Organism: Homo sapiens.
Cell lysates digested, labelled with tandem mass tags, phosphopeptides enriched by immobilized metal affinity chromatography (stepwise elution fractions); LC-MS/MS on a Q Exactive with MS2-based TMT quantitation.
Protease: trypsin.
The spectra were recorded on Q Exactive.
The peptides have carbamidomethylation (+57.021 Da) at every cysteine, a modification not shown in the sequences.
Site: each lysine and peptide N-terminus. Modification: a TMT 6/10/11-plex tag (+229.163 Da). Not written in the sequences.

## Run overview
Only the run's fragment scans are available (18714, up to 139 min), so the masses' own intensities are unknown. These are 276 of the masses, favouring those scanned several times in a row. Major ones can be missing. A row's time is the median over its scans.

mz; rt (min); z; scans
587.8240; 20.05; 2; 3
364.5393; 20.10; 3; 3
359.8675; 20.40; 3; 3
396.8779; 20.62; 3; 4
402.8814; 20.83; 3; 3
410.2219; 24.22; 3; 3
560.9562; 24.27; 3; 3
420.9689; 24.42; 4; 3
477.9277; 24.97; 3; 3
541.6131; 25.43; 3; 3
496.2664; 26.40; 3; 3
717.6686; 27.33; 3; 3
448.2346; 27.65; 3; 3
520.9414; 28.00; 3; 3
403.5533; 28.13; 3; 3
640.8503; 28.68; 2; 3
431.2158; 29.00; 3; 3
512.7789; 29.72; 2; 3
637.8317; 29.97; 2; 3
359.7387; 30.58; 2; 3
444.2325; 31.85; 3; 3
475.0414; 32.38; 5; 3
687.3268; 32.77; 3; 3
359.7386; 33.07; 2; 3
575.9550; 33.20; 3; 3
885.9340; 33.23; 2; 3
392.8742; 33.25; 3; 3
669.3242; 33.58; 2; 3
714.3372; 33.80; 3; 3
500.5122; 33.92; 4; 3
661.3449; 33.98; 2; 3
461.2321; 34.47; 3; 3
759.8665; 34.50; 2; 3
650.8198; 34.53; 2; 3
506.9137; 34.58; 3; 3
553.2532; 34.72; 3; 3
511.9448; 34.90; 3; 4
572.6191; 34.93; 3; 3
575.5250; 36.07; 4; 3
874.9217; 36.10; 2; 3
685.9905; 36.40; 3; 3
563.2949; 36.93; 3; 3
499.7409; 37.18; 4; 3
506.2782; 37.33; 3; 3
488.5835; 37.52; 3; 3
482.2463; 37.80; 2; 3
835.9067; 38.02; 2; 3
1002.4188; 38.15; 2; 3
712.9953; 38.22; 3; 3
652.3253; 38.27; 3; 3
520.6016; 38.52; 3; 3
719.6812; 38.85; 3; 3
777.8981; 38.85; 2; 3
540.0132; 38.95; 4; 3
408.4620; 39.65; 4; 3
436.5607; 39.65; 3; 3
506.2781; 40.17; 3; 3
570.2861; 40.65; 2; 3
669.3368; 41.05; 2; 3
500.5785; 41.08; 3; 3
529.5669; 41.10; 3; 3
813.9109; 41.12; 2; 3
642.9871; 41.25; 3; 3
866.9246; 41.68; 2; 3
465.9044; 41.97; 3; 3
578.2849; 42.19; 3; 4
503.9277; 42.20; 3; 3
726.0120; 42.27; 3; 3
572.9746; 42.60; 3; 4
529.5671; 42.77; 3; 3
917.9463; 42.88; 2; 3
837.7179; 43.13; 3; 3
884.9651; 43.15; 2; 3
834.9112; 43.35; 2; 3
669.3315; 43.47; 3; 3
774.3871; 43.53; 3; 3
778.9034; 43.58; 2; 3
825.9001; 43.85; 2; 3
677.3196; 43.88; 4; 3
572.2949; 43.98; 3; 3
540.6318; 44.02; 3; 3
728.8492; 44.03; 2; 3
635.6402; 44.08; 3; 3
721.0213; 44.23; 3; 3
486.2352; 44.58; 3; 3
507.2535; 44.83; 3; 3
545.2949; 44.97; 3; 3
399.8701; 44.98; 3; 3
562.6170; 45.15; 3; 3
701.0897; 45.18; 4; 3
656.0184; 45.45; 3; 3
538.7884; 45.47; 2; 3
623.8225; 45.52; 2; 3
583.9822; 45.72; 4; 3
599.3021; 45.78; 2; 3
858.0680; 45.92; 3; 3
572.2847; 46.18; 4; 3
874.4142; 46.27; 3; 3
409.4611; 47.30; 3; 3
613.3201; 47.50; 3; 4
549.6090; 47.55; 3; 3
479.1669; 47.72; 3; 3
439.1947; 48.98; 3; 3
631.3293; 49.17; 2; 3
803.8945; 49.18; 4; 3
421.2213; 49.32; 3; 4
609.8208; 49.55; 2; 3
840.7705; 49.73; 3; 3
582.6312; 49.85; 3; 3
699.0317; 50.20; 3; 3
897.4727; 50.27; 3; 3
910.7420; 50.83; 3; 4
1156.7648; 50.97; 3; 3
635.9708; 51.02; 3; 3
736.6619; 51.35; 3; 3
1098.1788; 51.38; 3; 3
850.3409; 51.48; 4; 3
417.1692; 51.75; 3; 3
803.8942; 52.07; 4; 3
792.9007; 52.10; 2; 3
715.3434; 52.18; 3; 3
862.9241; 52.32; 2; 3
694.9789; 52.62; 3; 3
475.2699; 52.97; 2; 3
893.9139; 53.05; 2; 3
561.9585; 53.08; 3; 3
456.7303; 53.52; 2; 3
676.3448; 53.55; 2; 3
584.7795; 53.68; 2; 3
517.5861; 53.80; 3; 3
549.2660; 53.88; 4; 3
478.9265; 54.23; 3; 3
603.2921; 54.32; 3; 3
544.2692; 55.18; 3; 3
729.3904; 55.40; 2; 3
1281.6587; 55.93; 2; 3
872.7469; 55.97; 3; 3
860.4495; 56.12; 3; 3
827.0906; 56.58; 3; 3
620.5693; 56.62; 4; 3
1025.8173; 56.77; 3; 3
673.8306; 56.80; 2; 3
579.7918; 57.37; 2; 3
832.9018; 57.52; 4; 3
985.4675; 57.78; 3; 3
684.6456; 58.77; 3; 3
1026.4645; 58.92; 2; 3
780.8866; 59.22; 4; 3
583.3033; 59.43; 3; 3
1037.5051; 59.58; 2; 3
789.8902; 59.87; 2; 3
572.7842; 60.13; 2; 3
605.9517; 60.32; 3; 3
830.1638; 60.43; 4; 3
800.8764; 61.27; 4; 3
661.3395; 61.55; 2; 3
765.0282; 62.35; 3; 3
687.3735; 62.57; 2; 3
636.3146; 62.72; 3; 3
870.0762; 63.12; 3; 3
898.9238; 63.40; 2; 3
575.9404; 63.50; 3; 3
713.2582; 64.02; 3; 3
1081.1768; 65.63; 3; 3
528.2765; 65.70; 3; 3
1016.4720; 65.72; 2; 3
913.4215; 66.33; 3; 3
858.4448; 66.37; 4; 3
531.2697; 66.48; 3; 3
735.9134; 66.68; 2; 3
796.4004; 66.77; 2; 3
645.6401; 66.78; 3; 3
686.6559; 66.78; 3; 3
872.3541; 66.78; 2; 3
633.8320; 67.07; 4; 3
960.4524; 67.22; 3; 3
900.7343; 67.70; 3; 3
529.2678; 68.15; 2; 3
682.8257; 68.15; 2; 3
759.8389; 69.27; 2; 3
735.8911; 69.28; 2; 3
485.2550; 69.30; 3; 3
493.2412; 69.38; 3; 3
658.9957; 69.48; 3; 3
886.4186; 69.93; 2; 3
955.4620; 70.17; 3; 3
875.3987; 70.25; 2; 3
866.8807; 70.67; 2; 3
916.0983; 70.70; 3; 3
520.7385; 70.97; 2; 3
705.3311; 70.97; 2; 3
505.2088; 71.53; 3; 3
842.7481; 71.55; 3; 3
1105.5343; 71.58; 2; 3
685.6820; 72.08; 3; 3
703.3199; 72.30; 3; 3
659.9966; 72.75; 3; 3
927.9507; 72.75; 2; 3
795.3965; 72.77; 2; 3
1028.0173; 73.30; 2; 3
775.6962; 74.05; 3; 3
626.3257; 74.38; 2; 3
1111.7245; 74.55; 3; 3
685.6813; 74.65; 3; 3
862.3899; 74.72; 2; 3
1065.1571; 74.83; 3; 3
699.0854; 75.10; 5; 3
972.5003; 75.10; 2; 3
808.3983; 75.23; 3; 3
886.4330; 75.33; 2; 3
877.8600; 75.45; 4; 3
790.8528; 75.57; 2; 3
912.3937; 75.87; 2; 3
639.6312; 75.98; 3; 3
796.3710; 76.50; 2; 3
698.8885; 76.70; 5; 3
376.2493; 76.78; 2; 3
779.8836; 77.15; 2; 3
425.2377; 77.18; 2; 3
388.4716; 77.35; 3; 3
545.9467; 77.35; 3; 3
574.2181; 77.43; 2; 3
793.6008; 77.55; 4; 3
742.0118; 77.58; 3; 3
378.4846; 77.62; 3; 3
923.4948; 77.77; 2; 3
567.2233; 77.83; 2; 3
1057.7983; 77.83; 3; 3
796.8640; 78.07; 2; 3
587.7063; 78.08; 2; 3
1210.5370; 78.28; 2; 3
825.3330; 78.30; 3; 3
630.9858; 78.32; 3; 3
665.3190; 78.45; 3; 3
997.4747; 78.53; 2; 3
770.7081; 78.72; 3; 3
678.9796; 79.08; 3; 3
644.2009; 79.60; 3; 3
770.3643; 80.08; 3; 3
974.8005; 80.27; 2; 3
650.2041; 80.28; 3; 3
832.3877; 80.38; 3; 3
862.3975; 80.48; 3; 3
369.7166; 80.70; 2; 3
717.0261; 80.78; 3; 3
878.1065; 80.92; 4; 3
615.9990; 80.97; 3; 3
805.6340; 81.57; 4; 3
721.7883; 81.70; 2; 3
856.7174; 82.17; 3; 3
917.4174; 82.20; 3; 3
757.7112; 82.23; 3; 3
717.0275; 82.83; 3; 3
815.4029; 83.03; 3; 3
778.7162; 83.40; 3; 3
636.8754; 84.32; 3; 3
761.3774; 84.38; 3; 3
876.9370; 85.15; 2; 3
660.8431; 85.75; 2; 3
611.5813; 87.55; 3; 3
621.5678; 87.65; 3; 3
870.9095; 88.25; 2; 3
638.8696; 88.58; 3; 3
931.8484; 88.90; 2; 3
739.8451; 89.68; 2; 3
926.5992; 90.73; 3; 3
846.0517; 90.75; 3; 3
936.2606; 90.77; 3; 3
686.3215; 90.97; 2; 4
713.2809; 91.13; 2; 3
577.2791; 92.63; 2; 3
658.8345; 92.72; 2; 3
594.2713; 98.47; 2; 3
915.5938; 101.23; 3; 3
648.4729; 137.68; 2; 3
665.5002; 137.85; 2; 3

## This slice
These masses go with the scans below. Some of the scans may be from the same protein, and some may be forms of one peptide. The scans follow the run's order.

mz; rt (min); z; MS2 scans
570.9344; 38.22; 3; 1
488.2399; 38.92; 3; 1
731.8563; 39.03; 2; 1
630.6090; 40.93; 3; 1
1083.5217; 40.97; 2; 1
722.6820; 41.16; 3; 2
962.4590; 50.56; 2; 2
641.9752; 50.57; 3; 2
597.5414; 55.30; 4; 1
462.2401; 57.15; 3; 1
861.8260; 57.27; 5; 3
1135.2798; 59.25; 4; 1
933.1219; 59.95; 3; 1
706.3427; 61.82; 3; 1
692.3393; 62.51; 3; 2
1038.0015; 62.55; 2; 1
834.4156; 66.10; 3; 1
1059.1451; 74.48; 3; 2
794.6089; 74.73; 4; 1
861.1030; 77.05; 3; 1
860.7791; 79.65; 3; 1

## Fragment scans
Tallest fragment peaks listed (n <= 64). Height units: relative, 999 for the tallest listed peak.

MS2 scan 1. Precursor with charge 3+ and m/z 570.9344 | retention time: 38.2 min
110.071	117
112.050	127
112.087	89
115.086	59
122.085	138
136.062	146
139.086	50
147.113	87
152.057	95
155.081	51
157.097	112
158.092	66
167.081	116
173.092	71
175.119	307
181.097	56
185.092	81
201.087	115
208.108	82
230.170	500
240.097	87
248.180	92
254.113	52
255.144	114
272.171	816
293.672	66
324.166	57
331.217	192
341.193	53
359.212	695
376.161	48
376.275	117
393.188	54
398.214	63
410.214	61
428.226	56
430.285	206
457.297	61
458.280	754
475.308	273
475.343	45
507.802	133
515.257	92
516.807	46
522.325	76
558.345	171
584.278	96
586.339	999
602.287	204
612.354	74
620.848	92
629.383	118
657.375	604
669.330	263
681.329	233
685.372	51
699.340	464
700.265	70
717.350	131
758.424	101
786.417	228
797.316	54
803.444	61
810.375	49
Match: EVQAEQPSSSS(+79.97)PR (confidence 95%)
Source protein: RNA-binding motif protein, X-linked 2 (RBMX2, Q9Y388)
Peaks accounted for: y1+ +R (175.119); y2+ +P (272.171); y6+ (700.265); y7+ +P (797.316); b1+ +E (359.212); b2+ +V (458.280); b3+ +Q (586.339); b4+ +A (657.375); b5+ +E (786.417); y1-NH3+ (158.092); y2-NH3+ (255.144); y3-H3PO4+ (341.193); y4-H3PO4+ (428.226); y5-H3PO4+ (515.257); y6-H3PO4+ (602.287); y7-H3PO4+ (699.340); a1+ (331.217); a2+ (430.285); a3+ (558.345); a4+ (629.383); a5+ (758.424); int(PS-CO) (157.097); int(PS-H2O) (167.081); int(AE-CO) (173.092); int(PS) (185.092); int(AE) (201.087); immonium R-NH3 (112.087); intact tag (230.170)

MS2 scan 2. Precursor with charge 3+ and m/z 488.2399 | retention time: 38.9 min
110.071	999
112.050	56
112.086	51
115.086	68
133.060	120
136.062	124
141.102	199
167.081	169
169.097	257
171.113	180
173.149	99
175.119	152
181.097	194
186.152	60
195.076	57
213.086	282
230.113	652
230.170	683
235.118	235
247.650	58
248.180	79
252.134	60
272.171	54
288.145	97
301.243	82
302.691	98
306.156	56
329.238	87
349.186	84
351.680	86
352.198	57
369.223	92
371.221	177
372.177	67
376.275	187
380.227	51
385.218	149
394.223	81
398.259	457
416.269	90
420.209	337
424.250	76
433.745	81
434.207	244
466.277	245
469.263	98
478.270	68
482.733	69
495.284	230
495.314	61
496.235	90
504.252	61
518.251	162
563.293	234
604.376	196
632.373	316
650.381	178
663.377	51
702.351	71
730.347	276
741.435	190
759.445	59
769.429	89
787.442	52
Match: VS(+79.97)PHHPAPTPN (confidence 99%)
Source protein: Runt-related transcription factor 1 (RUNX1, Q01196)
Peaks accounted for: y1+ +N (133.060); y2+ +P (230.113); b1+ +V (329.238); b2+ +S(+79.97) (496.235); b4+ +PH (730.347); b5++ +H (434.207); b6++ +P (482.733); b7++ +A (518.251); y2-NH3+ (213.086); b2-H3PO4+ (398.259); b3-H3PO4+ (495.314); b4-H3PO4+ (632.373); b5-H3PO4+ (769.429); b5-H3PO4++ (385.218); b6-H3PO4++ (433.745); b7-H3PO4++ (469.263); a1+ (301.243); a4+ (702.351); int(PA-CO) (141.102); int(PA) (169.097); int(PH) (235.118); int(HPA) (306.156); int(PHH) (372.177); immonium H (110.071); intact tag (230.170)

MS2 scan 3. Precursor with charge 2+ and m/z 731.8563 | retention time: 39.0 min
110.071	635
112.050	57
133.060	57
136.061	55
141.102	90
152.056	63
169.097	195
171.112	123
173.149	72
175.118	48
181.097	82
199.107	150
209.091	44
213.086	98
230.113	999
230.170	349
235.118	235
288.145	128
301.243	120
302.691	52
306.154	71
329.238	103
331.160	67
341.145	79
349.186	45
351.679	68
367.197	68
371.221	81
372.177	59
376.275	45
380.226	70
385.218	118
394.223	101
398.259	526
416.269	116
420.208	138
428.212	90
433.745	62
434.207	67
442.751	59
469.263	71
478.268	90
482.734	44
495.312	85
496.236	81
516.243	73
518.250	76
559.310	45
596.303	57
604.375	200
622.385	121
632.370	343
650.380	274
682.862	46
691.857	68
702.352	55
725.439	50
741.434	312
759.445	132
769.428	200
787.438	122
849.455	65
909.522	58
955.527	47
The same neutral mass as scan 2, at another charge and at about the same time. Shared peaks include that scan's b1+, b2+, b5++, b6++, b7++, y1+ and y2+.
Match: VS(+79.97)PHHPAPTPN (confidence 99%)
Source protein: Runt-related transcription factor 1 (RUNX1, Q01196)
Peaks accounted for: y1+ +N (133.060); y2+ +P (230.113); y3+ +T (331.160); y4+ +P (428.212); y6+ +PA (596.303); b1+ +V (329.238); b2+ +S(+79.97) (496.236); b5++ +PHH (434.207); b6++ +P (482.734); b7++ +A (518.250); y2-NH3+ (213.086); b2-H3PO4+ (398.259); b3-H3PO4+ (495.312); b4-H3PO4+ (632.370); b5-H3PO4+ (769.428); b5-H3PO4++ (385.218); b6-H3PO4++ (433.745); b7-H3PO4++ (469.263); a1+ (301.243); parent-H3PO4++ (682.862); int(PA-CO) (141.102); int(PA) (169.097); int(PT-CO) (171.112); int(PT-H2O) (181.097); int(PT) (199.107); int(PH) (235.118); int(HPA) (306.154); int(PAPT) (367.197); int(PHH) (372.177); immonium H (110.071); intact tag (230.170)

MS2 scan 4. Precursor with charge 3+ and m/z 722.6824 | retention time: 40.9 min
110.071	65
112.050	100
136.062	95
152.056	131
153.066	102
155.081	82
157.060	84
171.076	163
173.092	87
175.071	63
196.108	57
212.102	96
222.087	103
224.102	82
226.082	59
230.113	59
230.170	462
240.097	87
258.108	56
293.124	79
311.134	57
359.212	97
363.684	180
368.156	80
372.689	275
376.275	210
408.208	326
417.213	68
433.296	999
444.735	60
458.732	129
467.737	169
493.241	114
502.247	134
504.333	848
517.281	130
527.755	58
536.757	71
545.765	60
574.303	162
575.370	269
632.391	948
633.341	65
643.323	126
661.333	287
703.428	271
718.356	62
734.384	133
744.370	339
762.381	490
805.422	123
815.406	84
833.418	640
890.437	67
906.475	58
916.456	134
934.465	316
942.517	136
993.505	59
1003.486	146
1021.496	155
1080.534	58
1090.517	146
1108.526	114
Match: EGTGSTATSSSS(+79.97)TAGAAGK (confidence 45%); alternatively EGTGSTATSSS(+79.97)STAGAAGK (confidence 20%); alternatively EGTGSTATSSSST(+79.97)AGAAGK (confidence 20%); alternatively EGTGSTATSS(+79.97)SSTAGAAGK (confidence 5%)
Source protein: Eukaryotic translation initiation factor 3 subunit H (EIF3H, O15372)
Peaks accounted for (first sequence): y1+ +K (376.275); y2+ +G (433.296); y3+ +A (504.333); y4+ +A (575.370); y5+ +G (632.391); y6+ +A (703.428); b1+ +E (359.212); b3+ +GT (517.281); b4+ +G (574.303); b5+ +S (661.333); b6+ +T (762.381); b7+ +A (833.418); b8+ +T (934.465); b9+ +S (1021.496); b10+ +S (1108.526); b5-H2O+ (643.323); b6-H2O+ (744.370); b7-H2O+ (815.406); b8-H2O+ (916.456); b9-H2O+ (1003.486); b10-H2O+ (1090.517); a5+ (633.341); a6+ (734.384); a7+ (805.422); a8+ (906.475); a9+ (993.505); a10+ (1080.534); int(TA-H2O) (155.081); int(SS-H2O) (157.060); int(TA) (173.092); int(SS) (175.071); int(TAG-H2O) (212.102); int(TAG) (230.113); intact tag (230.170)

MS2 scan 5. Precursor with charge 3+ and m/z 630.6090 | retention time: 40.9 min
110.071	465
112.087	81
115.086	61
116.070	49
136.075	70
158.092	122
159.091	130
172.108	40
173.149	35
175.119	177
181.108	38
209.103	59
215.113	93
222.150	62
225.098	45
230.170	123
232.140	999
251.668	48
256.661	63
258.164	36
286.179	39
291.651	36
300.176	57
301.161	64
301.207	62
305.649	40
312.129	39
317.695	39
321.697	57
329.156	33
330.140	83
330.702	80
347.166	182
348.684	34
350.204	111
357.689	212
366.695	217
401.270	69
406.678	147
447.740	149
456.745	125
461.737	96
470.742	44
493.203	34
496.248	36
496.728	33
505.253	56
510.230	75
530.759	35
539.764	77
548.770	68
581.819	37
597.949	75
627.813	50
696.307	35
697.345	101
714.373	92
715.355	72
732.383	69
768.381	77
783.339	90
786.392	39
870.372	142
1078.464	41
Match: GRSSDAHSSWY(+79.97)N(+0.98)GR (confidence 40%)
Source protein: RNA-binding motif protein, X-linked 2 (RBMX2, Q9Y388), if the peptide is right
Peaks accounted for: y1+ +R (175.119); y2+ +G (232.140); y3+ +N(+0.98) (347.166); b2++ +GR (222.150); b5+ +SSD (732.383); b5++ (366.695); b7++ +AH (470.742); y1-NH3+ (158.092); y2-NH3+ (215.113); y3-H2O+ (329.156); y3-NH3+ (330.140); b3-H2O++ (256.661); b4-H2O++ (300.176); b5-H2O+ (714.373); b5-NH3+ (715.355); b5-H2O++ (357.689); b6-NH3+ (786.392); b7-H2O++ (461.737); b8-H2O++ (505.253); b9-H2O++ (548.770); parent-H3PO4+++ (597.949); int(AH-CO) (181.108); int(AH) (209.103); int(HS) (225.098); int(HSS) (312.129); immonium H (110.071); immonium R-NH3 (112.087); immonium Y (136.075); immonium W (159.091); intact tag (230.170)

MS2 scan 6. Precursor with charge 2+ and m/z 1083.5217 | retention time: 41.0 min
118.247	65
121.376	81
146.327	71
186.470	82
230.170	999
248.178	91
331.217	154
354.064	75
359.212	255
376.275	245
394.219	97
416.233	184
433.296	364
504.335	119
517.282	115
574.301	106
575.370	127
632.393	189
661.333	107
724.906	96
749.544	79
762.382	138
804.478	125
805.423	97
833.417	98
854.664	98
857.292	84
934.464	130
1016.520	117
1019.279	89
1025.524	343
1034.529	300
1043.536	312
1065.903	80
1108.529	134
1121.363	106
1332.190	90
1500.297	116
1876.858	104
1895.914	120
Match: EGTGSTATSSSS(+79.97)TAGAAGK (confidence 70%); alternatively EGTGSTATSSS(+79.97)STAGAAGK (confidence 15%); alternatively EGTGSTATSS(+79.97)SSTAGAAGK (confidence 5%); alternatively EGTGSTATS(+79.97)SSSTAGAAGK (confidence 5%)
Source protein: Eukaryotic translation initiation factor 3 subunit H (EIF3H, O15372)
Peaks accounted for (first sequence): y1+ +K (376.275); y2+ +G (433.296); y3+ +A (504.335); y4+ +A (575.370); y5+ +G (632.393); y7+ +TA (804.478); b1+ +E (359.212); b2+ +G (416.233); b3+ +T (517.282); b4+ +G (574.301); b5+ +S (661.333); b6+ +T (762.382); b7+ +A (833.417); b8+ +T (934.464); b10+ +SS (1108.529); a1+ (331.217); a7+ (805.423); parent-H3PO4++ (1034.529); intact tag (230.170)

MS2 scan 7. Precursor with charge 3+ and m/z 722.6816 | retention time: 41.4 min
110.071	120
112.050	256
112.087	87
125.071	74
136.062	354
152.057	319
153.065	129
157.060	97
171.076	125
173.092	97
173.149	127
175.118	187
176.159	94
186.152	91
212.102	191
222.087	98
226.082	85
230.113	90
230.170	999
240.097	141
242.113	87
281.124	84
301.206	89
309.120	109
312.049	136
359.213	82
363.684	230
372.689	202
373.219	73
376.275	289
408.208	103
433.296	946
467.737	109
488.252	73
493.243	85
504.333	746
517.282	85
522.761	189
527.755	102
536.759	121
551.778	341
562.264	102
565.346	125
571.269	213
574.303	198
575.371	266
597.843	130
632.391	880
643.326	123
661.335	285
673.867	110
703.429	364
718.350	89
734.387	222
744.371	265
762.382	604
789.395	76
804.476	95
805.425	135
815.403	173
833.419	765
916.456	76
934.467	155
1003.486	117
Match: EGTGSTATSSS(+79.97)STAGAAGK (confidence 35%); alternatively EGTGSTATSS(+79.97)SSTAGAAGK (confidence 30%); alternatively EGTGSTATSSSS(+79.97)TAGAAGK (confidence 25%); alternatively EGTGSTATS(+79.97)SSSTAGAAGK (confidence 10%)
Source protein: Eukaryotic translation initiation factor 3 subunit H (EIF3H, O15372)
Peaks accounted for (first sequence): y1+ +K (376.275); y2+ +G (433.296); y3+ +A (504.333); y4+ +A (575.371); y5+ +G (632.391); y6+ +A (703.429); y7+ +T (804.476); b1+ +E (359.213); b3+ +GT (517.282); b4+ +G (574.303); b5+ +S (661.335); b6+ +T (762.382); b7+ +A (833.419); b8+ +T (934.467); b5-H2O+ (643.326); b6-H2O+ (744.371); b7-H2O+ (815.403); b8-H2O+ (916.456); b9-H2O+ (1003.486); a6+ (734.387); a7+ (805.425); int(TA) (173.092); int(TAG-H2O) (212.102); int(TAG) (230.113); intact tag (230.170)

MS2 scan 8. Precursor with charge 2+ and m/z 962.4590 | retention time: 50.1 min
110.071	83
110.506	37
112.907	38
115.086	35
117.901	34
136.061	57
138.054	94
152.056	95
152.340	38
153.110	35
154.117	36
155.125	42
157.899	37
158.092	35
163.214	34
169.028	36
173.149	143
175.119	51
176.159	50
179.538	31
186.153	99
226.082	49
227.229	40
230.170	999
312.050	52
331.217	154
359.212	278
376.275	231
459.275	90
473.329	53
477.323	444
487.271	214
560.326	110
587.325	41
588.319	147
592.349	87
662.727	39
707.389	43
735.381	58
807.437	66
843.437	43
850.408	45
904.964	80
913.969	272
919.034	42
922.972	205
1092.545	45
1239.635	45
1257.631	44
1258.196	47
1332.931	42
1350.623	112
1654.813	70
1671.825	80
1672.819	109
Match: EQTFS(+79.97)GGTSQDTK (confidence 60%); alternatively EQTFSGGT(+79.97)SQDTK (confidence 35%)
Source protein: Thyroid hormone receptor-associated protein 3 (THRAP3, Q9Y2W1)
Peaks accounted for (first sequence): y1+ +K (376.275); y2+ +T (477.323); y3+ +D (592.349); y5+ +SQ (807.437); b1+ +E (359.212); b2+ +Q (487.271); b3+ +T (588.319); b4+ +F (735.381); a1+ (331.217); a2+ (459.275); a3+ (560.326); a4+ (707.389); intact tag (230.170)

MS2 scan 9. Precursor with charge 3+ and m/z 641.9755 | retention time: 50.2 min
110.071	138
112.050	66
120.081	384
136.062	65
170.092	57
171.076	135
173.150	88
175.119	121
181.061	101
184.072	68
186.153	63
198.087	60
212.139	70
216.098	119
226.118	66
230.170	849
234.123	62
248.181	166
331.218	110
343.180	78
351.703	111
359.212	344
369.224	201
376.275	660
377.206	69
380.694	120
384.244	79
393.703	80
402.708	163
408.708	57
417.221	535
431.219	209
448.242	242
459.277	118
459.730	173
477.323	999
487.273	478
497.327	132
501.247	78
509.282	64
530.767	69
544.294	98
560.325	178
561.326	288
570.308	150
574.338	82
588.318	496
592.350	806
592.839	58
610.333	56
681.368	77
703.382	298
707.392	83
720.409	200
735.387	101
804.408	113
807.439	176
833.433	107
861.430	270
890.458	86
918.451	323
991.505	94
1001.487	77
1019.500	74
Match: EQTFS(+79.97)GGTSQDTK (confidence 99%)
Source protein: Thyroid hormone receptor-associated protein 3 (THRAP3, Q9Y2W1)
Peaks accounted for: y1+ +K (376.275); y2+ +T (477.323); y3+ +D (592.350); y4+ +Q (720.409); y5+ +S (807.439); b1+ +E (359.212); b2+ +Q (487.273); b3+ +T (588.318); b4+ +F (735.387); y3-H2O+ (574.338); y4-NH3+ (703.382); y4-H2O++ (351.703); b3-H2O+ (570.308); b5-H3PO4+ (804.408); b6-H3PO4+ (861.430); b7-H3PO4+ (918.451); b8-H3PO4+ (1019.500); a1+ (331.218); a2+ (459.277); a3+ (560.325); a4+ (707.392); int(SQ-H2O) (198.087); int(SQ) (216.098); immonium F (120.081); intact tag (230.170)

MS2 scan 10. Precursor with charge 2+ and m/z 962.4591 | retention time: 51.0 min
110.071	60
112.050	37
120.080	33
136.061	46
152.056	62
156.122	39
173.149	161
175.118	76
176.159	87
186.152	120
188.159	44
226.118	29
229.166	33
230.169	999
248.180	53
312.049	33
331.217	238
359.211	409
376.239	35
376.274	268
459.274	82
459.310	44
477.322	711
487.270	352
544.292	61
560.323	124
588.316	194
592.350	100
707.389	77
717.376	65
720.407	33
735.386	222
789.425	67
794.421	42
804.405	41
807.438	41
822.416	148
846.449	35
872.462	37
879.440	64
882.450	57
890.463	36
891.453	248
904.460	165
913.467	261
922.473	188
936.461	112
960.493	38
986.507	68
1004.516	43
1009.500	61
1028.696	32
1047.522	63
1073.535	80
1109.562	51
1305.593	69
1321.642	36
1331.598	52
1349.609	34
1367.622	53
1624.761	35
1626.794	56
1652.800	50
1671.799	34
Same neutral mass as scan 9, in a different charge state. A modification may sit on another residue here, which would move the fragments between the two sites. Shared peaks include that scan's b2+, b3+, b4+, y1+, y2+, y3+, y4+ and y5+.
Match: EQTFSGGT(+79.97)SQDTK (confidence 80%); alternatively EQTFSGGTS(+79.97)QDTK (confidence 20%)
Source protein: Thyroid hormone receptor-associated protein 3 (THRAP3, Q9Y2W1)
Peaks accounted for (first sequence): y1+ +K (376.274); y2+ +T (477.322); y3+ +D (592.350); y4+ +Q (720.407); y5+ +S (807.438); b1+ +E (359.211); b2+ +Q (487.270); b3+ +T (588.316); b4+ +F (735.386); b5+ +S (822.416); b6+ +G (879.440); b7+ +G (936.461); y2-H2O+ (459.310); y5-H2O+ (789.425); y8-H3PO4+ (1004.516); b4-H2O+ (717.376); b5-H2O+ (804.405); b11-H3PO4+ (1349.609); a1+ (331.217); a2+ (459.274); a3+ (560.323); a4+ (707.389); a5+ (794.421); parent-H3PO4++ (913.467); immonium F (120.080); intact tag (230.169)

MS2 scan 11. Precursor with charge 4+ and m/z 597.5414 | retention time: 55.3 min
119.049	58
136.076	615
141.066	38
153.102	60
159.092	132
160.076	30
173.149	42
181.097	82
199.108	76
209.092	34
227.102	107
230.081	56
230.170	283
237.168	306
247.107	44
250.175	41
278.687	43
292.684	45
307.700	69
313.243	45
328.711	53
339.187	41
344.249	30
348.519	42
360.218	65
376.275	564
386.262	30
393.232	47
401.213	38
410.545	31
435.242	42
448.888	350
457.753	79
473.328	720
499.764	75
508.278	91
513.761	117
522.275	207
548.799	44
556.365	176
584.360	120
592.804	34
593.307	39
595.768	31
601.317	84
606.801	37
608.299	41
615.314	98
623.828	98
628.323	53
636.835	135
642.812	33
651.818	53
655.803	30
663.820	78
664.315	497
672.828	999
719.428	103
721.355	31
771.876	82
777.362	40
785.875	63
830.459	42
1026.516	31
Match: RNREEEWDPEYT(+79.97)PK (confidence 99%)
Source protein: Thyroid hormone receptor-associated protein 3 (THRAP3, Q9Y2W1)
Peaks accounted for: y1+ +K (376.275); y2+ +P (473.328); y2++ (237.168); b3++ +RNR (328.711); b4++ +E (393.232); b5++ +E (457.753); b6++ +E (522.275); b6+++ (348.519); b7++ +W (615.314); b7+++ (410.545); b8++ +D (672.828); b8+++ (448.888); b9++ +P (721.355); b10++ +E (785.875); y3-H3PO4+ (556.365); y3-H3PO4++ (278.687); y4-H3PO4+ (719.428); y4-H3PO4++ (360.218); b6-NH3+ (1026.516); b6-NH3++ (513.761); b7-NH3++ (606.801); b8-H2O++ (663.820); b8-NH3++ (664.315); b10-NH3++ (777.362); int(PE-CO) (199.108); int(PE-H2O) (209.092); int(PE) (227.102); immonium Y (136.076); immonium W (159.092); intact tag (230.170)

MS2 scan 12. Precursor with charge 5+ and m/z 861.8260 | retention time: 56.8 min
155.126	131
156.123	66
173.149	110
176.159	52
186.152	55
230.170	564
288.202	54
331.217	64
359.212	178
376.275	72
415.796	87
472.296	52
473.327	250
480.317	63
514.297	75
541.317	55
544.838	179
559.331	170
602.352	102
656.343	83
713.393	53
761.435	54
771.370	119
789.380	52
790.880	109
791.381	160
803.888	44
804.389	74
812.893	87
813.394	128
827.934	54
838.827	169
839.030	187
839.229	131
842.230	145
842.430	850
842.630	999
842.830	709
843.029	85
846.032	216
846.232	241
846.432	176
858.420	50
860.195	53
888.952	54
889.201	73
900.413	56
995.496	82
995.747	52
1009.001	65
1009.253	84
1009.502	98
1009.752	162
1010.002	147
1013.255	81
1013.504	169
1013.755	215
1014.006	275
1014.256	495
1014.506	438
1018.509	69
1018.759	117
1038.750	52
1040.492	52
Match: unidentified

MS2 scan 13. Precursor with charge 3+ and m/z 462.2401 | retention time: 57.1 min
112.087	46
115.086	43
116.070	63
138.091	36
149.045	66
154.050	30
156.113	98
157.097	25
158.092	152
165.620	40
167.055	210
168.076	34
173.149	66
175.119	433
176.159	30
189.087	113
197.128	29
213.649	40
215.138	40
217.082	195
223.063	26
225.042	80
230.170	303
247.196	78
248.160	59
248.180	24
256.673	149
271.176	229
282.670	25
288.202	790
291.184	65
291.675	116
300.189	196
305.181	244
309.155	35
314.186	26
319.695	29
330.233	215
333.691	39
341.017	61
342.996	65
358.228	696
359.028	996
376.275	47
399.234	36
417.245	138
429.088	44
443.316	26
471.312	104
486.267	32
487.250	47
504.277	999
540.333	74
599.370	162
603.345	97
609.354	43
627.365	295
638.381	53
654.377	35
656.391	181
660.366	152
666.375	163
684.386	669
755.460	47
Match: QLS(+79.97)SGVSEIR (confidence 65%); alternatively QLSS(+79.97)GVSEIR (confidence 30%)
Source protein: Heat shock protein beta-1 (HSPB1, P04792)
Peaks accounted for (first sequence): y1+ +R (175.119); y2+ +I (288.202); y3+ +E (417.245); y4+ +S (504.277); y5+ +V (603.345); y6+ +G (660.366); b1+ +Q (358.228); b2+ +L (471.312); y1-NH3+ (158.092); y2-NH3+ (271.176); y3-H2O+ (399.234); y4-H2O+ (486.267); y4-NH3+ (487.250); b3-H3PO4+ (540.333); b4-H3PO4+ (627.365); b5-H3PO4+ (684.386); a1+ (330.233); a2+ (443.316); int(GV) (157.097); int(SE-CO) (189.087); int(SE) (217.082); immonium R-NH3 (112.087); intact tag (230.170)

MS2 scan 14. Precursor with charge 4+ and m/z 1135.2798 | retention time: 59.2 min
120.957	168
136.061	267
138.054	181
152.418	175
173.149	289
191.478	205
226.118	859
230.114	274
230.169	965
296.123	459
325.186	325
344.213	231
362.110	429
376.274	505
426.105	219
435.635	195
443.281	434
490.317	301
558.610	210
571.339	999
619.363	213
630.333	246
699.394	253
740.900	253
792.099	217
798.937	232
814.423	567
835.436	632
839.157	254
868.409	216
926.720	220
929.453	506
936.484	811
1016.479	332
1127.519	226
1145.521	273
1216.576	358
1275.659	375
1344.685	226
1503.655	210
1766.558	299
Match: NVQQDN(+0.98)S(+79.97)EAGTQPQVQTDAQQTSQSPPSPELTSEENK isolated at M+1 (confidence 50%); alternatively NVQQDNSEAGTQPQVQTDAQQTSQSPPS(+79.97)PELTSEENK isolated at M+2 (confidence 30%); alternatively NVQQDNSEAGTQPQVQTDAQQTSQS(+79.97)PPSPELTSEENK isolated at M+2 (confidence 5%)
Source protein: Heat shock protein 105 kDa (HSPH1, Q92598)
Peaks accounted for (first sequence): y1+ +K (376.274); y2+ +N (490.317); y3+ +E (619.363); y5+ +SE (835.436); y6+ +T (936.484); y9+ +PEL (1275.659); b1+ +N (344.213); b2+ +V (443.281); b3+ +Q (571.339); b4+ +Q (699.394); b5+ +D (814.423); b6+ +N(+0.98) (929.453); y10-H2O+ (1344.685); b8-H3PO4+ (1127.519); int(QP) (226.118); int(TQ) (230.114); int(PQV) (325.186); intact tag (230.169)

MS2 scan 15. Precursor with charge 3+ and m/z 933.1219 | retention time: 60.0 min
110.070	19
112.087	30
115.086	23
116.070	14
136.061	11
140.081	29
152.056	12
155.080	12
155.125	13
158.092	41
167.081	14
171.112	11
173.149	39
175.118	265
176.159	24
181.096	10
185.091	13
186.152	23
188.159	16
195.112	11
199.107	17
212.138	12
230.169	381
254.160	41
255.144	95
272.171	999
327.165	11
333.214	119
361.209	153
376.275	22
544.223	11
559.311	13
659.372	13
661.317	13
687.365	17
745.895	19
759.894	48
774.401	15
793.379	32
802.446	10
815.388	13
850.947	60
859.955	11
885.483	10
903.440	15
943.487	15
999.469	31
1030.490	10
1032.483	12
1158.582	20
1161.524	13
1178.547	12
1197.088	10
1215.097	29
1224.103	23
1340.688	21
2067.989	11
Match: MPTQSEEEKLS(+79.97)PSPTTEDPR (confidence 98%)
Source protein: Metastasis-associated protein MTA3 (MTA3, Q9BTC8)
Peaks accounted for: y1+ +R (175.118); y2+ +P (272.171); y7+ (815.388); y9+ +PS (999.469); b1+ +M (361.209); b3+ +PT (559.311); b4+ +Q (687.365); b5+ +S (774.401); b6+ +E (903.440); b7+ +E (1032.483); b8+ +E (1161.524); b9++ +K (759.894); y1-NH3+ (158.092); y2-H2O+ (254.160); y2-NH3+ (255.144); b11-H3PO4++ (850.947); a1+ (333.214); a4+ (659.372); int(PS-H2O) (167.081); int(PT-CO) (171.112); int(PT-H2O) (181.096); int(PS) (185.091); int(PT) (199.107); int(PTQ) (327.165); int(PTTED) (544.223); immonium R-NH3 (112.087); intact tag (230.169)

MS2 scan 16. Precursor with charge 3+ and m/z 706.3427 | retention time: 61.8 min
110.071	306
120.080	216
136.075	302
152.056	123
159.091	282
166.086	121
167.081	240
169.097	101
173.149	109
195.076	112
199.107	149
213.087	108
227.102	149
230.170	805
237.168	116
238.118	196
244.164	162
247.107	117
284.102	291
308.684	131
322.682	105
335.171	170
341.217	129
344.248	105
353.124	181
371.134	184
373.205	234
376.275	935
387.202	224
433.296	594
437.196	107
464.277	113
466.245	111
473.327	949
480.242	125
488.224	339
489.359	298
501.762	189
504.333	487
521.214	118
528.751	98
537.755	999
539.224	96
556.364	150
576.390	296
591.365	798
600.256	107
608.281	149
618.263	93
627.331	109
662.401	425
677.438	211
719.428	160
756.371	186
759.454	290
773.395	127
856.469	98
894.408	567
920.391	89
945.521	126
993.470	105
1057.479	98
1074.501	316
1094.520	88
Compared with scan 11, this peptide measures about 270.13 Da lighter. Shared peaks include that scan's y1+, y2+ and y2++. Moved by the same mass, divided by the ion's charge: scan 11's b5++ to 322.682 (b3++ here), b6++ to 387.202 (b4++ here), b7++ to 480.242 (b5++ here), b8++ to 537.755 (b6++ here).
Match: REEEWDPEYT(+79.97)PK (confidence 99%)
Source protein: Thyroid hormone receptor-associated protein 3 (THRAP3, Q9Y2W1)
Peaks accounted for: y1+ +K (376.275); y2+ +P (473.327); y2++ (237.168); b3++ +REE (322.682); b4+ +E (773.395); b4++ (387.202); b5++ +W (480.242); b6+ +D (1074.501); b6++ (537.755); y3-H3PO4+ (556.364); y4-H3PO4+ (719.428); y6-H3PO4+ (945.521); b3-NH3+ (627.331); b4-NH3+ (756.371); b6-NH3+ (1057.479); b6-H2O++ (528.751); immonium Y (136.075); immonium W (159.091); intact tag (230.170)

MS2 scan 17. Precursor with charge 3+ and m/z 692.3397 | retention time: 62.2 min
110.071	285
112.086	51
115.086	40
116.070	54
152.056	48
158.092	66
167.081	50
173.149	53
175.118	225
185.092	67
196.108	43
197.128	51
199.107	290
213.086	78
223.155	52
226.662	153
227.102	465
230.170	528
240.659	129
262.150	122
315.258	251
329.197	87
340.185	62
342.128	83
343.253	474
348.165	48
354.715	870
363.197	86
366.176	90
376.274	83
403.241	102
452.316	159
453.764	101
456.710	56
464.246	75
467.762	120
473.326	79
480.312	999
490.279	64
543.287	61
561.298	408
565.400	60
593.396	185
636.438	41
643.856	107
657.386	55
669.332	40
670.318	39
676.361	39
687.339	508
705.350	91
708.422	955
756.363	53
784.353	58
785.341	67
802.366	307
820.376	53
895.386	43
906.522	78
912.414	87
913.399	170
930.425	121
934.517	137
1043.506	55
Match: IHIDPEIQDGS(+79.97)PTTSR (confidence 99%)
Source protein: PDZ and LIM domain protein 4 (PDLIM4, P50479)
Peaks accounted for: y1+ +R (175.118); y2+ +S (262.150); y3+ +T (363.197); y4+ +T (464.246); y5+ +P (561.298); b1+ +I (343.253); b2+ +H (480.312); b2++ (240.659); b3+ +I (593.396); b4+ +D (708.422); b4++ (354.715); b5++ +P (403.241); b6+ +E (934.517); b6++ (467.762); y1-NH3+ (158.092); y5-H2O+ (543.287); y7-H3PO4+ (687.339); y8-H3PO4+ (802.366); y9-H3PO4+ (930.425); y10-H3PO4+ (1043.506); a1+ (315.258); a2+ (452.316); a3+ (565.400); a6+ (906.522); int(DP-CO) (185.092); int(PT) (199.107); int(DP) (213.086); int(PE) (227.102); int(PEI) (340.185); int(DPE) (342.128); int(HID) (366.176); immonium H (110.071); immonium R-NH3 (112.086); intact tag (230.170)

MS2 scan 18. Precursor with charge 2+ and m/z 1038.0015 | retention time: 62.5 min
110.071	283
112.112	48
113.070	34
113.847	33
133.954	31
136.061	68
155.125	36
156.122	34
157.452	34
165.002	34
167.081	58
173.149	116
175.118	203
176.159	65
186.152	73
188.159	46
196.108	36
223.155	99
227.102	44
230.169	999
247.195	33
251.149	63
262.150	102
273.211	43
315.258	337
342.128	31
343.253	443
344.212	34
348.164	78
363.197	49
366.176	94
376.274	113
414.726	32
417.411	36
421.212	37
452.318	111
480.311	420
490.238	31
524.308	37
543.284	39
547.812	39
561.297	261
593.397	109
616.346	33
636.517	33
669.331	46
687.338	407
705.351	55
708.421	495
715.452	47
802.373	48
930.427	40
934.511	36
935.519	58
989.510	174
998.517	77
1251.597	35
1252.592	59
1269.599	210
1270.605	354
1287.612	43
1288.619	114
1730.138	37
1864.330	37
Same neutral mass as scan 17, in a different charge state and at about the same time. The peaks in common include scan 17's b2+, b3+, b4+, b6+, y1+, y2+, y3+ and y5+.
Match: IHIDPEIQDGS(+79.97)PTTSR (confidence 99%)
Source protein: PDZ and LIM domain protein 4 (PDLIM4, P50479)
Peaks accounted for: y1+ +R (175.118); y2+ +S (262.150); y3+ +T (363.197); y5+ +PT (561.297); b1+ +I (343.253); b2+ +H (480.311); b3+ +I (593.397); b4+ +D (708.421); b6+ +PE (934.511); y5-H2O+ (543.284); y7-H3PO4+ (687.338); y8-H3PO4+ (802.373); y9-H3PO4+ (930.427); y12-H3PO4+ (1269.599); a1+ (315.258); a2+ (452.318); int(HI-CO) (223.155); int(PE) (227.102); int(HI) (251.149); int(DPE) (342.128); int(HID) (366.176); immonium H (110.071); intact tag (230.169)

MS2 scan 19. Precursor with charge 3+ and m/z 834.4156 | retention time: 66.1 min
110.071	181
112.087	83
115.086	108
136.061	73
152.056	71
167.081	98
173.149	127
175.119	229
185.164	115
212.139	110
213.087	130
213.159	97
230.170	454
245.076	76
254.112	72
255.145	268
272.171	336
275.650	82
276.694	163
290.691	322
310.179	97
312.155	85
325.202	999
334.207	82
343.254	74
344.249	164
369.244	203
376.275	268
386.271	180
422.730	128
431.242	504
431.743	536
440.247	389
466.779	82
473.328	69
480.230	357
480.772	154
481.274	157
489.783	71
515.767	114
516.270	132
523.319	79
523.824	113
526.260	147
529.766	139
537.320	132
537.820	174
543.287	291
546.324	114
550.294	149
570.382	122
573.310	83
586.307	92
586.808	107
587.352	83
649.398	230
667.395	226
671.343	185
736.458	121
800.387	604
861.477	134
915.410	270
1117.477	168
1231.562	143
Match: RPPS(+79.97)PDVIVLSDNEQPSSPR isolated at M+2 (confidence 98%)
Source protein: Transcriptional repressor p66-alpha (GATAD2A, Q86YP4)
Peaks accounted for: y1+ +R (175.119); y2+ +P (272.171); y5+ +PSS (543.287); y6+ +Q (671.343); y7+ +E (800.387); b1+ +R (386.271); b3++ +PP (290.691); b6++ +S(+79.97)PD (480.230); b7++ +V (529.766); b8++ +I (586.307); y2-NH3+ (255.145); y5-NH3+ (526.260); b4-H3PO4+ (649.398); b4-H3PO4++ (325.202); b6-H3PO4+ (861.477); b6-H3PO4++ (431.242); b7-H3PO4++ (480.772); b8-H3PO4++ (537.320); int(VI-CO) (185.164); int(PD) (213.087); int(VI) (213.159); int(PDV) (312.155); immonium R-NH3 (112.087); intact tag (230.170); b6-H3PO4++ isotope (431.743); b7-H3PO4++ isotope (481.274); b8-H3PO4++ isotope (537.820); b8++ isotope (586.808)

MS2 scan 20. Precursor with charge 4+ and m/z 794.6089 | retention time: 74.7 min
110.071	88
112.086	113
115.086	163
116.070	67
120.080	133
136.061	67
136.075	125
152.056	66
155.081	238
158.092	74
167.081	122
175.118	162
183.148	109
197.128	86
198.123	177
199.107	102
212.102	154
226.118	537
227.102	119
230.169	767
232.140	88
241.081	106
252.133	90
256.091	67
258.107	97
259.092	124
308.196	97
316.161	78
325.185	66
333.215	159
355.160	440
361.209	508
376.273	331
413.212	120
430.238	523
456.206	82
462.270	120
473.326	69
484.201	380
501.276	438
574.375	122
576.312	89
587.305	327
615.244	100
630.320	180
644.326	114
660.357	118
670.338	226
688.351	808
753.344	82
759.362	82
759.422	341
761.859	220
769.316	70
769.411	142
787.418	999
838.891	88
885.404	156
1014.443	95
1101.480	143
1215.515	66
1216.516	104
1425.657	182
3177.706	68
Match: MPETVPQEEMPGPPLNSES(+79.97)GEEAPTGR (confidence 98%)
Source protein: DNA-directed RNA polymerase I subunit RPA34 (POLR1G, O15446)
Peaks accounted for: y1+ +R (175.118); y2+ +G (232.140); y4+ +PT (430.238); y5+ +A (501.276); y6+ +E (630.320); y7+ +E (759.362); b1+ +M (361.209); b3+ +PE (587.305); b4+ +T (688.351); b5+ +V (787.418); y1-NH3+ (158.092); y3-NH3+ (316.161); y4-NH3+ (413.212); y9-H3PO4+ (885.404); y10-H3PO4+ (1014.443); y11-H3PO4+ (1101.480); y12-H3PO4+ (1215.515); y14-H3PO4+ (1425.657); y15-H3PO4++ (761.859); y17-H3PO4++ (838.891); b4-H2O+ (670.338); b5-H2O+ (769.411); a1+ (333.215); a4+ (660.357); a5+ (759.422); int(PG) (155.081); int(VP) (197.128); int(PQ-CO) (198.123); int(PT) (199.107); int(PQ) (226.118); int(PE) (227.102); int(EE-H2O) (241.081); int(PGP) (252.133); int(QE) (258.107); int(EE) (259.092); int(PPL) (308.196); int(VPQ) (325.185); int(PQE) (355.160); int(PGPPL) (462.270); int(PQEE) (484.201); int(PGPPLN) (576.312); int(PQEEM) (615.244); immonium R-NH3 (112.086); intact tag (230.169)

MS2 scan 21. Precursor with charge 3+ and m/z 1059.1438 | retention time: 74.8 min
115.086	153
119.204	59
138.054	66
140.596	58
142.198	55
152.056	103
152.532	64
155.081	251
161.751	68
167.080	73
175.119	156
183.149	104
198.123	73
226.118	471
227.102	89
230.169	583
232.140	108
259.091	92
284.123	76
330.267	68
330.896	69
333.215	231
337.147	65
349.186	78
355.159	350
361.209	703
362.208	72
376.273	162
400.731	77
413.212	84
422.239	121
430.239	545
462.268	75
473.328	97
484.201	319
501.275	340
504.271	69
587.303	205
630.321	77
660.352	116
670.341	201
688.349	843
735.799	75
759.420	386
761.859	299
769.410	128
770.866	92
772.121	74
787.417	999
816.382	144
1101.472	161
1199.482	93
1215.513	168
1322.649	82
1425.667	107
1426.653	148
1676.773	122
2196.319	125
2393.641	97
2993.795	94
The same neutral mass as scan 20, at another charge and at about the same time. Recurring here: that scan's b3+, b4+, b5+, y1+, y2+, y4+, y5+ and y6+.
Match: MPETVPQEEMPGPPLNSES(+79.97)GEEAPTGR (confidence 80%); alternatively MPETVPQEEMPGPPLNS(+79.97)ESGEEAPTGR (confidence 20%)
Source protein: DNA-directed RNA polymerase I subunit RPA34 (POLR1G, O15446)
Peaks accounted for (first sequence): y1+ +R (175.119); y2+ +G (232.140); y4+ +PT (430.239); y5+ +A (501.275); y6+ +E (630.321); y8+ +GE (816.382); b1+ +M (361.209); b3+ +PE (587.303); b4+ +T (688.349); b5+ +V (787.417); y4-NH3+ (413.212); y11-H3PO4+ (1101.472); y12-H3PO4+ (1215.513); y14-H3PO4+ (1425.667); y15-H3PO4++ (761.859); y17-H3PO4+ (1676.773); b4-H2O+ (670.341); b5-H2O+ (769.410); a1+ (333.215); a4+ (660.352); a5+ (759.420); int(PG) (155.081); int(PQ-CO) (198.123); int(PQ) (226.118); int(PE) (227.102); int(EE) (259.091); int(PQE-H2O) (337.147); int(PGPP) (349.186); int(PQE) (355.159); int(PPLN) (422.239); int(PGPPL) (462.268); int(PQEE) (484.201); intact tag (230.169)

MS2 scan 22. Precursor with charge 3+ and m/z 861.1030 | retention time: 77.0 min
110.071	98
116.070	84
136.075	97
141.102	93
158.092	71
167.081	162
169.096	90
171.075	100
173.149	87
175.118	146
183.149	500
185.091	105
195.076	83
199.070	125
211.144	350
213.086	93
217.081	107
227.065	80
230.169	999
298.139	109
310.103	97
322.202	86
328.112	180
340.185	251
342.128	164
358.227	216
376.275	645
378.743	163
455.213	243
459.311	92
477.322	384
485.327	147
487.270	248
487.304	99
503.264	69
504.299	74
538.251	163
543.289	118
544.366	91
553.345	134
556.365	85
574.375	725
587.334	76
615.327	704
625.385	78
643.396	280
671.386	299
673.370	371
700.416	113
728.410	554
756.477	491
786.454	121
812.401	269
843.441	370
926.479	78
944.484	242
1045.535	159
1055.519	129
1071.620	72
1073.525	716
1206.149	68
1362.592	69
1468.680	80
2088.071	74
Match: QEQINTEPLEDTVLS(+79.97)PTK isolated at M+1 (confidence 90%)
Source protein: DNA-directed RNA polymerase I subunit RPA34 (POLR1G, O15446)
Peaks accounted for: y1+ +K (376.275); y2+ +T (477.322); y3+ +P (574.375); b1+ +Q (358.227); b2+ +E (487.270); b3+ +Q (615.327); b4+ +I (728.410); y2-H2O+ (459.311); y3-H2O+ (556.365); y4-H3PO4+ (643.396); y4-H3PO4++ (322.202); y5-H3PO4+ (756.477); y5-H3PO4++ (378.743); y8-H3PO4+ (1071.620); b6-NH3+ (926.479); b7-NH3+ (1055.519); a3+ (587.334); a4+ (700.416); int(EPL) (340.185); int(PLED) (455.213); intact tag (230.169)

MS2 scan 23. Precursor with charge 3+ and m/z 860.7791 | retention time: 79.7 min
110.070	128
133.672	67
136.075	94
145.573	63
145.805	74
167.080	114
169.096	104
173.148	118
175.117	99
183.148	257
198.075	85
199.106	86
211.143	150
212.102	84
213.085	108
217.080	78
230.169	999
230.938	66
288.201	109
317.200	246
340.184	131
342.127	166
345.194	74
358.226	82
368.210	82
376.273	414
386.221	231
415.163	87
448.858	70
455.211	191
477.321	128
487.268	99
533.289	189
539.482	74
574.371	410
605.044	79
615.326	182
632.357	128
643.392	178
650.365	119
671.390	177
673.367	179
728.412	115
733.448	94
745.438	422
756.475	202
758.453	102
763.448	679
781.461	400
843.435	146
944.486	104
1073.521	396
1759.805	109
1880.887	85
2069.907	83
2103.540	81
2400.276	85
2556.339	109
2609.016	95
Match: QEQINTEPLEDTVLS(+79.97)PTK (confidence 98%)
Source protein: DNA-directed RNA polymerase I subunit RPA34 (POLR1G, O15446)
Peaks accounted for: y1+ +K (376.273); y2+ +T (477.321); y3+ +P (574.371); b1+ +Q (358.226); b2+ +E (487.268); b3+ +Q (615.326); b4+ +I (728.412); y4-H3PO4+ (643.392); y5-H3PO4+ (756.475); intact tag (230.169)

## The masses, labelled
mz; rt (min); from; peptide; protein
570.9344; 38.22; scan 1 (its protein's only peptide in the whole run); EVQAEQPSSSS(+79.97)PR; RBMX2 (rests on one peptide)
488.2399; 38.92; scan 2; VS(+79.97)PHHPAPTPN; RUNX1
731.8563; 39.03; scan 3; VS(+79.97)PHHPAPTPN; RUNX1
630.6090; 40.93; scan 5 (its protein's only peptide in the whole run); GRSSDAHSSWY(+79.97)N(+0.98)GR (only a guess); RBMX2, if the peptide is right (rests on one peptide)
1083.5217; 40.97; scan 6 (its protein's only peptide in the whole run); EGTGSTATSSSS(+79.97)TAGAAGK (site uncertain); EIF3H (rests on one peptide)
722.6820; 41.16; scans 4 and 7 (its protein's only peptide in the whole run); EGTGSTATSSSS(+79.97)TAGAAGK (site uncertain); EIF3H (rests on one peptide)
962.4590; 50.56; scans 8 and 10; EQTFSGGT(+79.97)SQDTK (site uncertain); THRAP3
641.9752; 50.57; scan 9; EQTFS(+79.97)GGTSQDTK; THRAP3
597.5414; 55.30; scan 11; RNREEEWDPEYT(+79.97)PK; THRAP3
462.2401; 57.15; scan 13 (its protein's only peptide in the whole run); QLS(+79.97)SGVSEIR (site uncertain); HSPB1 (rests on one peptide)
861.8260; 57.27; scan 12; not assigned; -
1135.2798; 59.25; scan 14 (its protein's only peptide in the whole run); NVQQDN(+0.98)S(+79.97)EAGTQPQVQTDAQQTSQSPPSPELTSEENK isolated at M+1 (modification uncertain); HSPH1 (rests on one peptide)
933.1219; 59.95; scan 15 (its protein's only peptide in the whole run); MPTQSEEEKLS(+79.97)PSPTTEDPR; MTA3 (rests on one peptide)
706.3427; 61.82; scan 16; REEEWDPEYT(+79.97)PK; THRAP3
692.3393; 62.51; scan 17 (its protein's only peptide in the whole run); IHIDPEIQDGS(+79.97)PTTSR; PDLIM4 (rests on one peptide)
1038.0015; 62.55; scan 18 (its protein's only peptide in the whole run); IHIDPEIQDGS(+79.97)PTTSR; PDLIM4 (rests on one peptide)
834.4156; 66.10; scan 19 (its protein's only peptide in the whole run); RPPS(+79.97)PDVIVLSDNEQPSSPR isolated at M+2; GATAD2A (rests on one peptide)
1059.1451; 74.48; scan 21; MPETVPQEEMPGPPLNSES(+79.97)GEEAPTGR (site uncertain); POLR1G
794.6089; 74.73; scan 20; MPETVPQEEMPGPPLNSES(+79.97)GEEAPTGR; POLR1G
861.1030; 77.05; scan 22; QEQINTEPLEDTVLS(+79.97)PTK isolated at M+1; POLR1G
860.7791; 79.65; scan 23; QEQINTEPLEDTVLS(+79.97)PTK; POLR1G

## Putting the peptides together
- Scans 8, 9, 10, 11 and 16: 3 peptides of Thyroid hormone receptor-associated protein 3 (THRAP3, Q9Y2W1). These scans cover residues 203-215 and 863-876 of its 955 residues.
- Scans 20, 21, 22 and 23: 2 peptides of DNA-directed RNA polymerase I subunit RPA34 (POLR1G, O15446). These scans cover residues 271-288 and 472-498 of its 510 residues.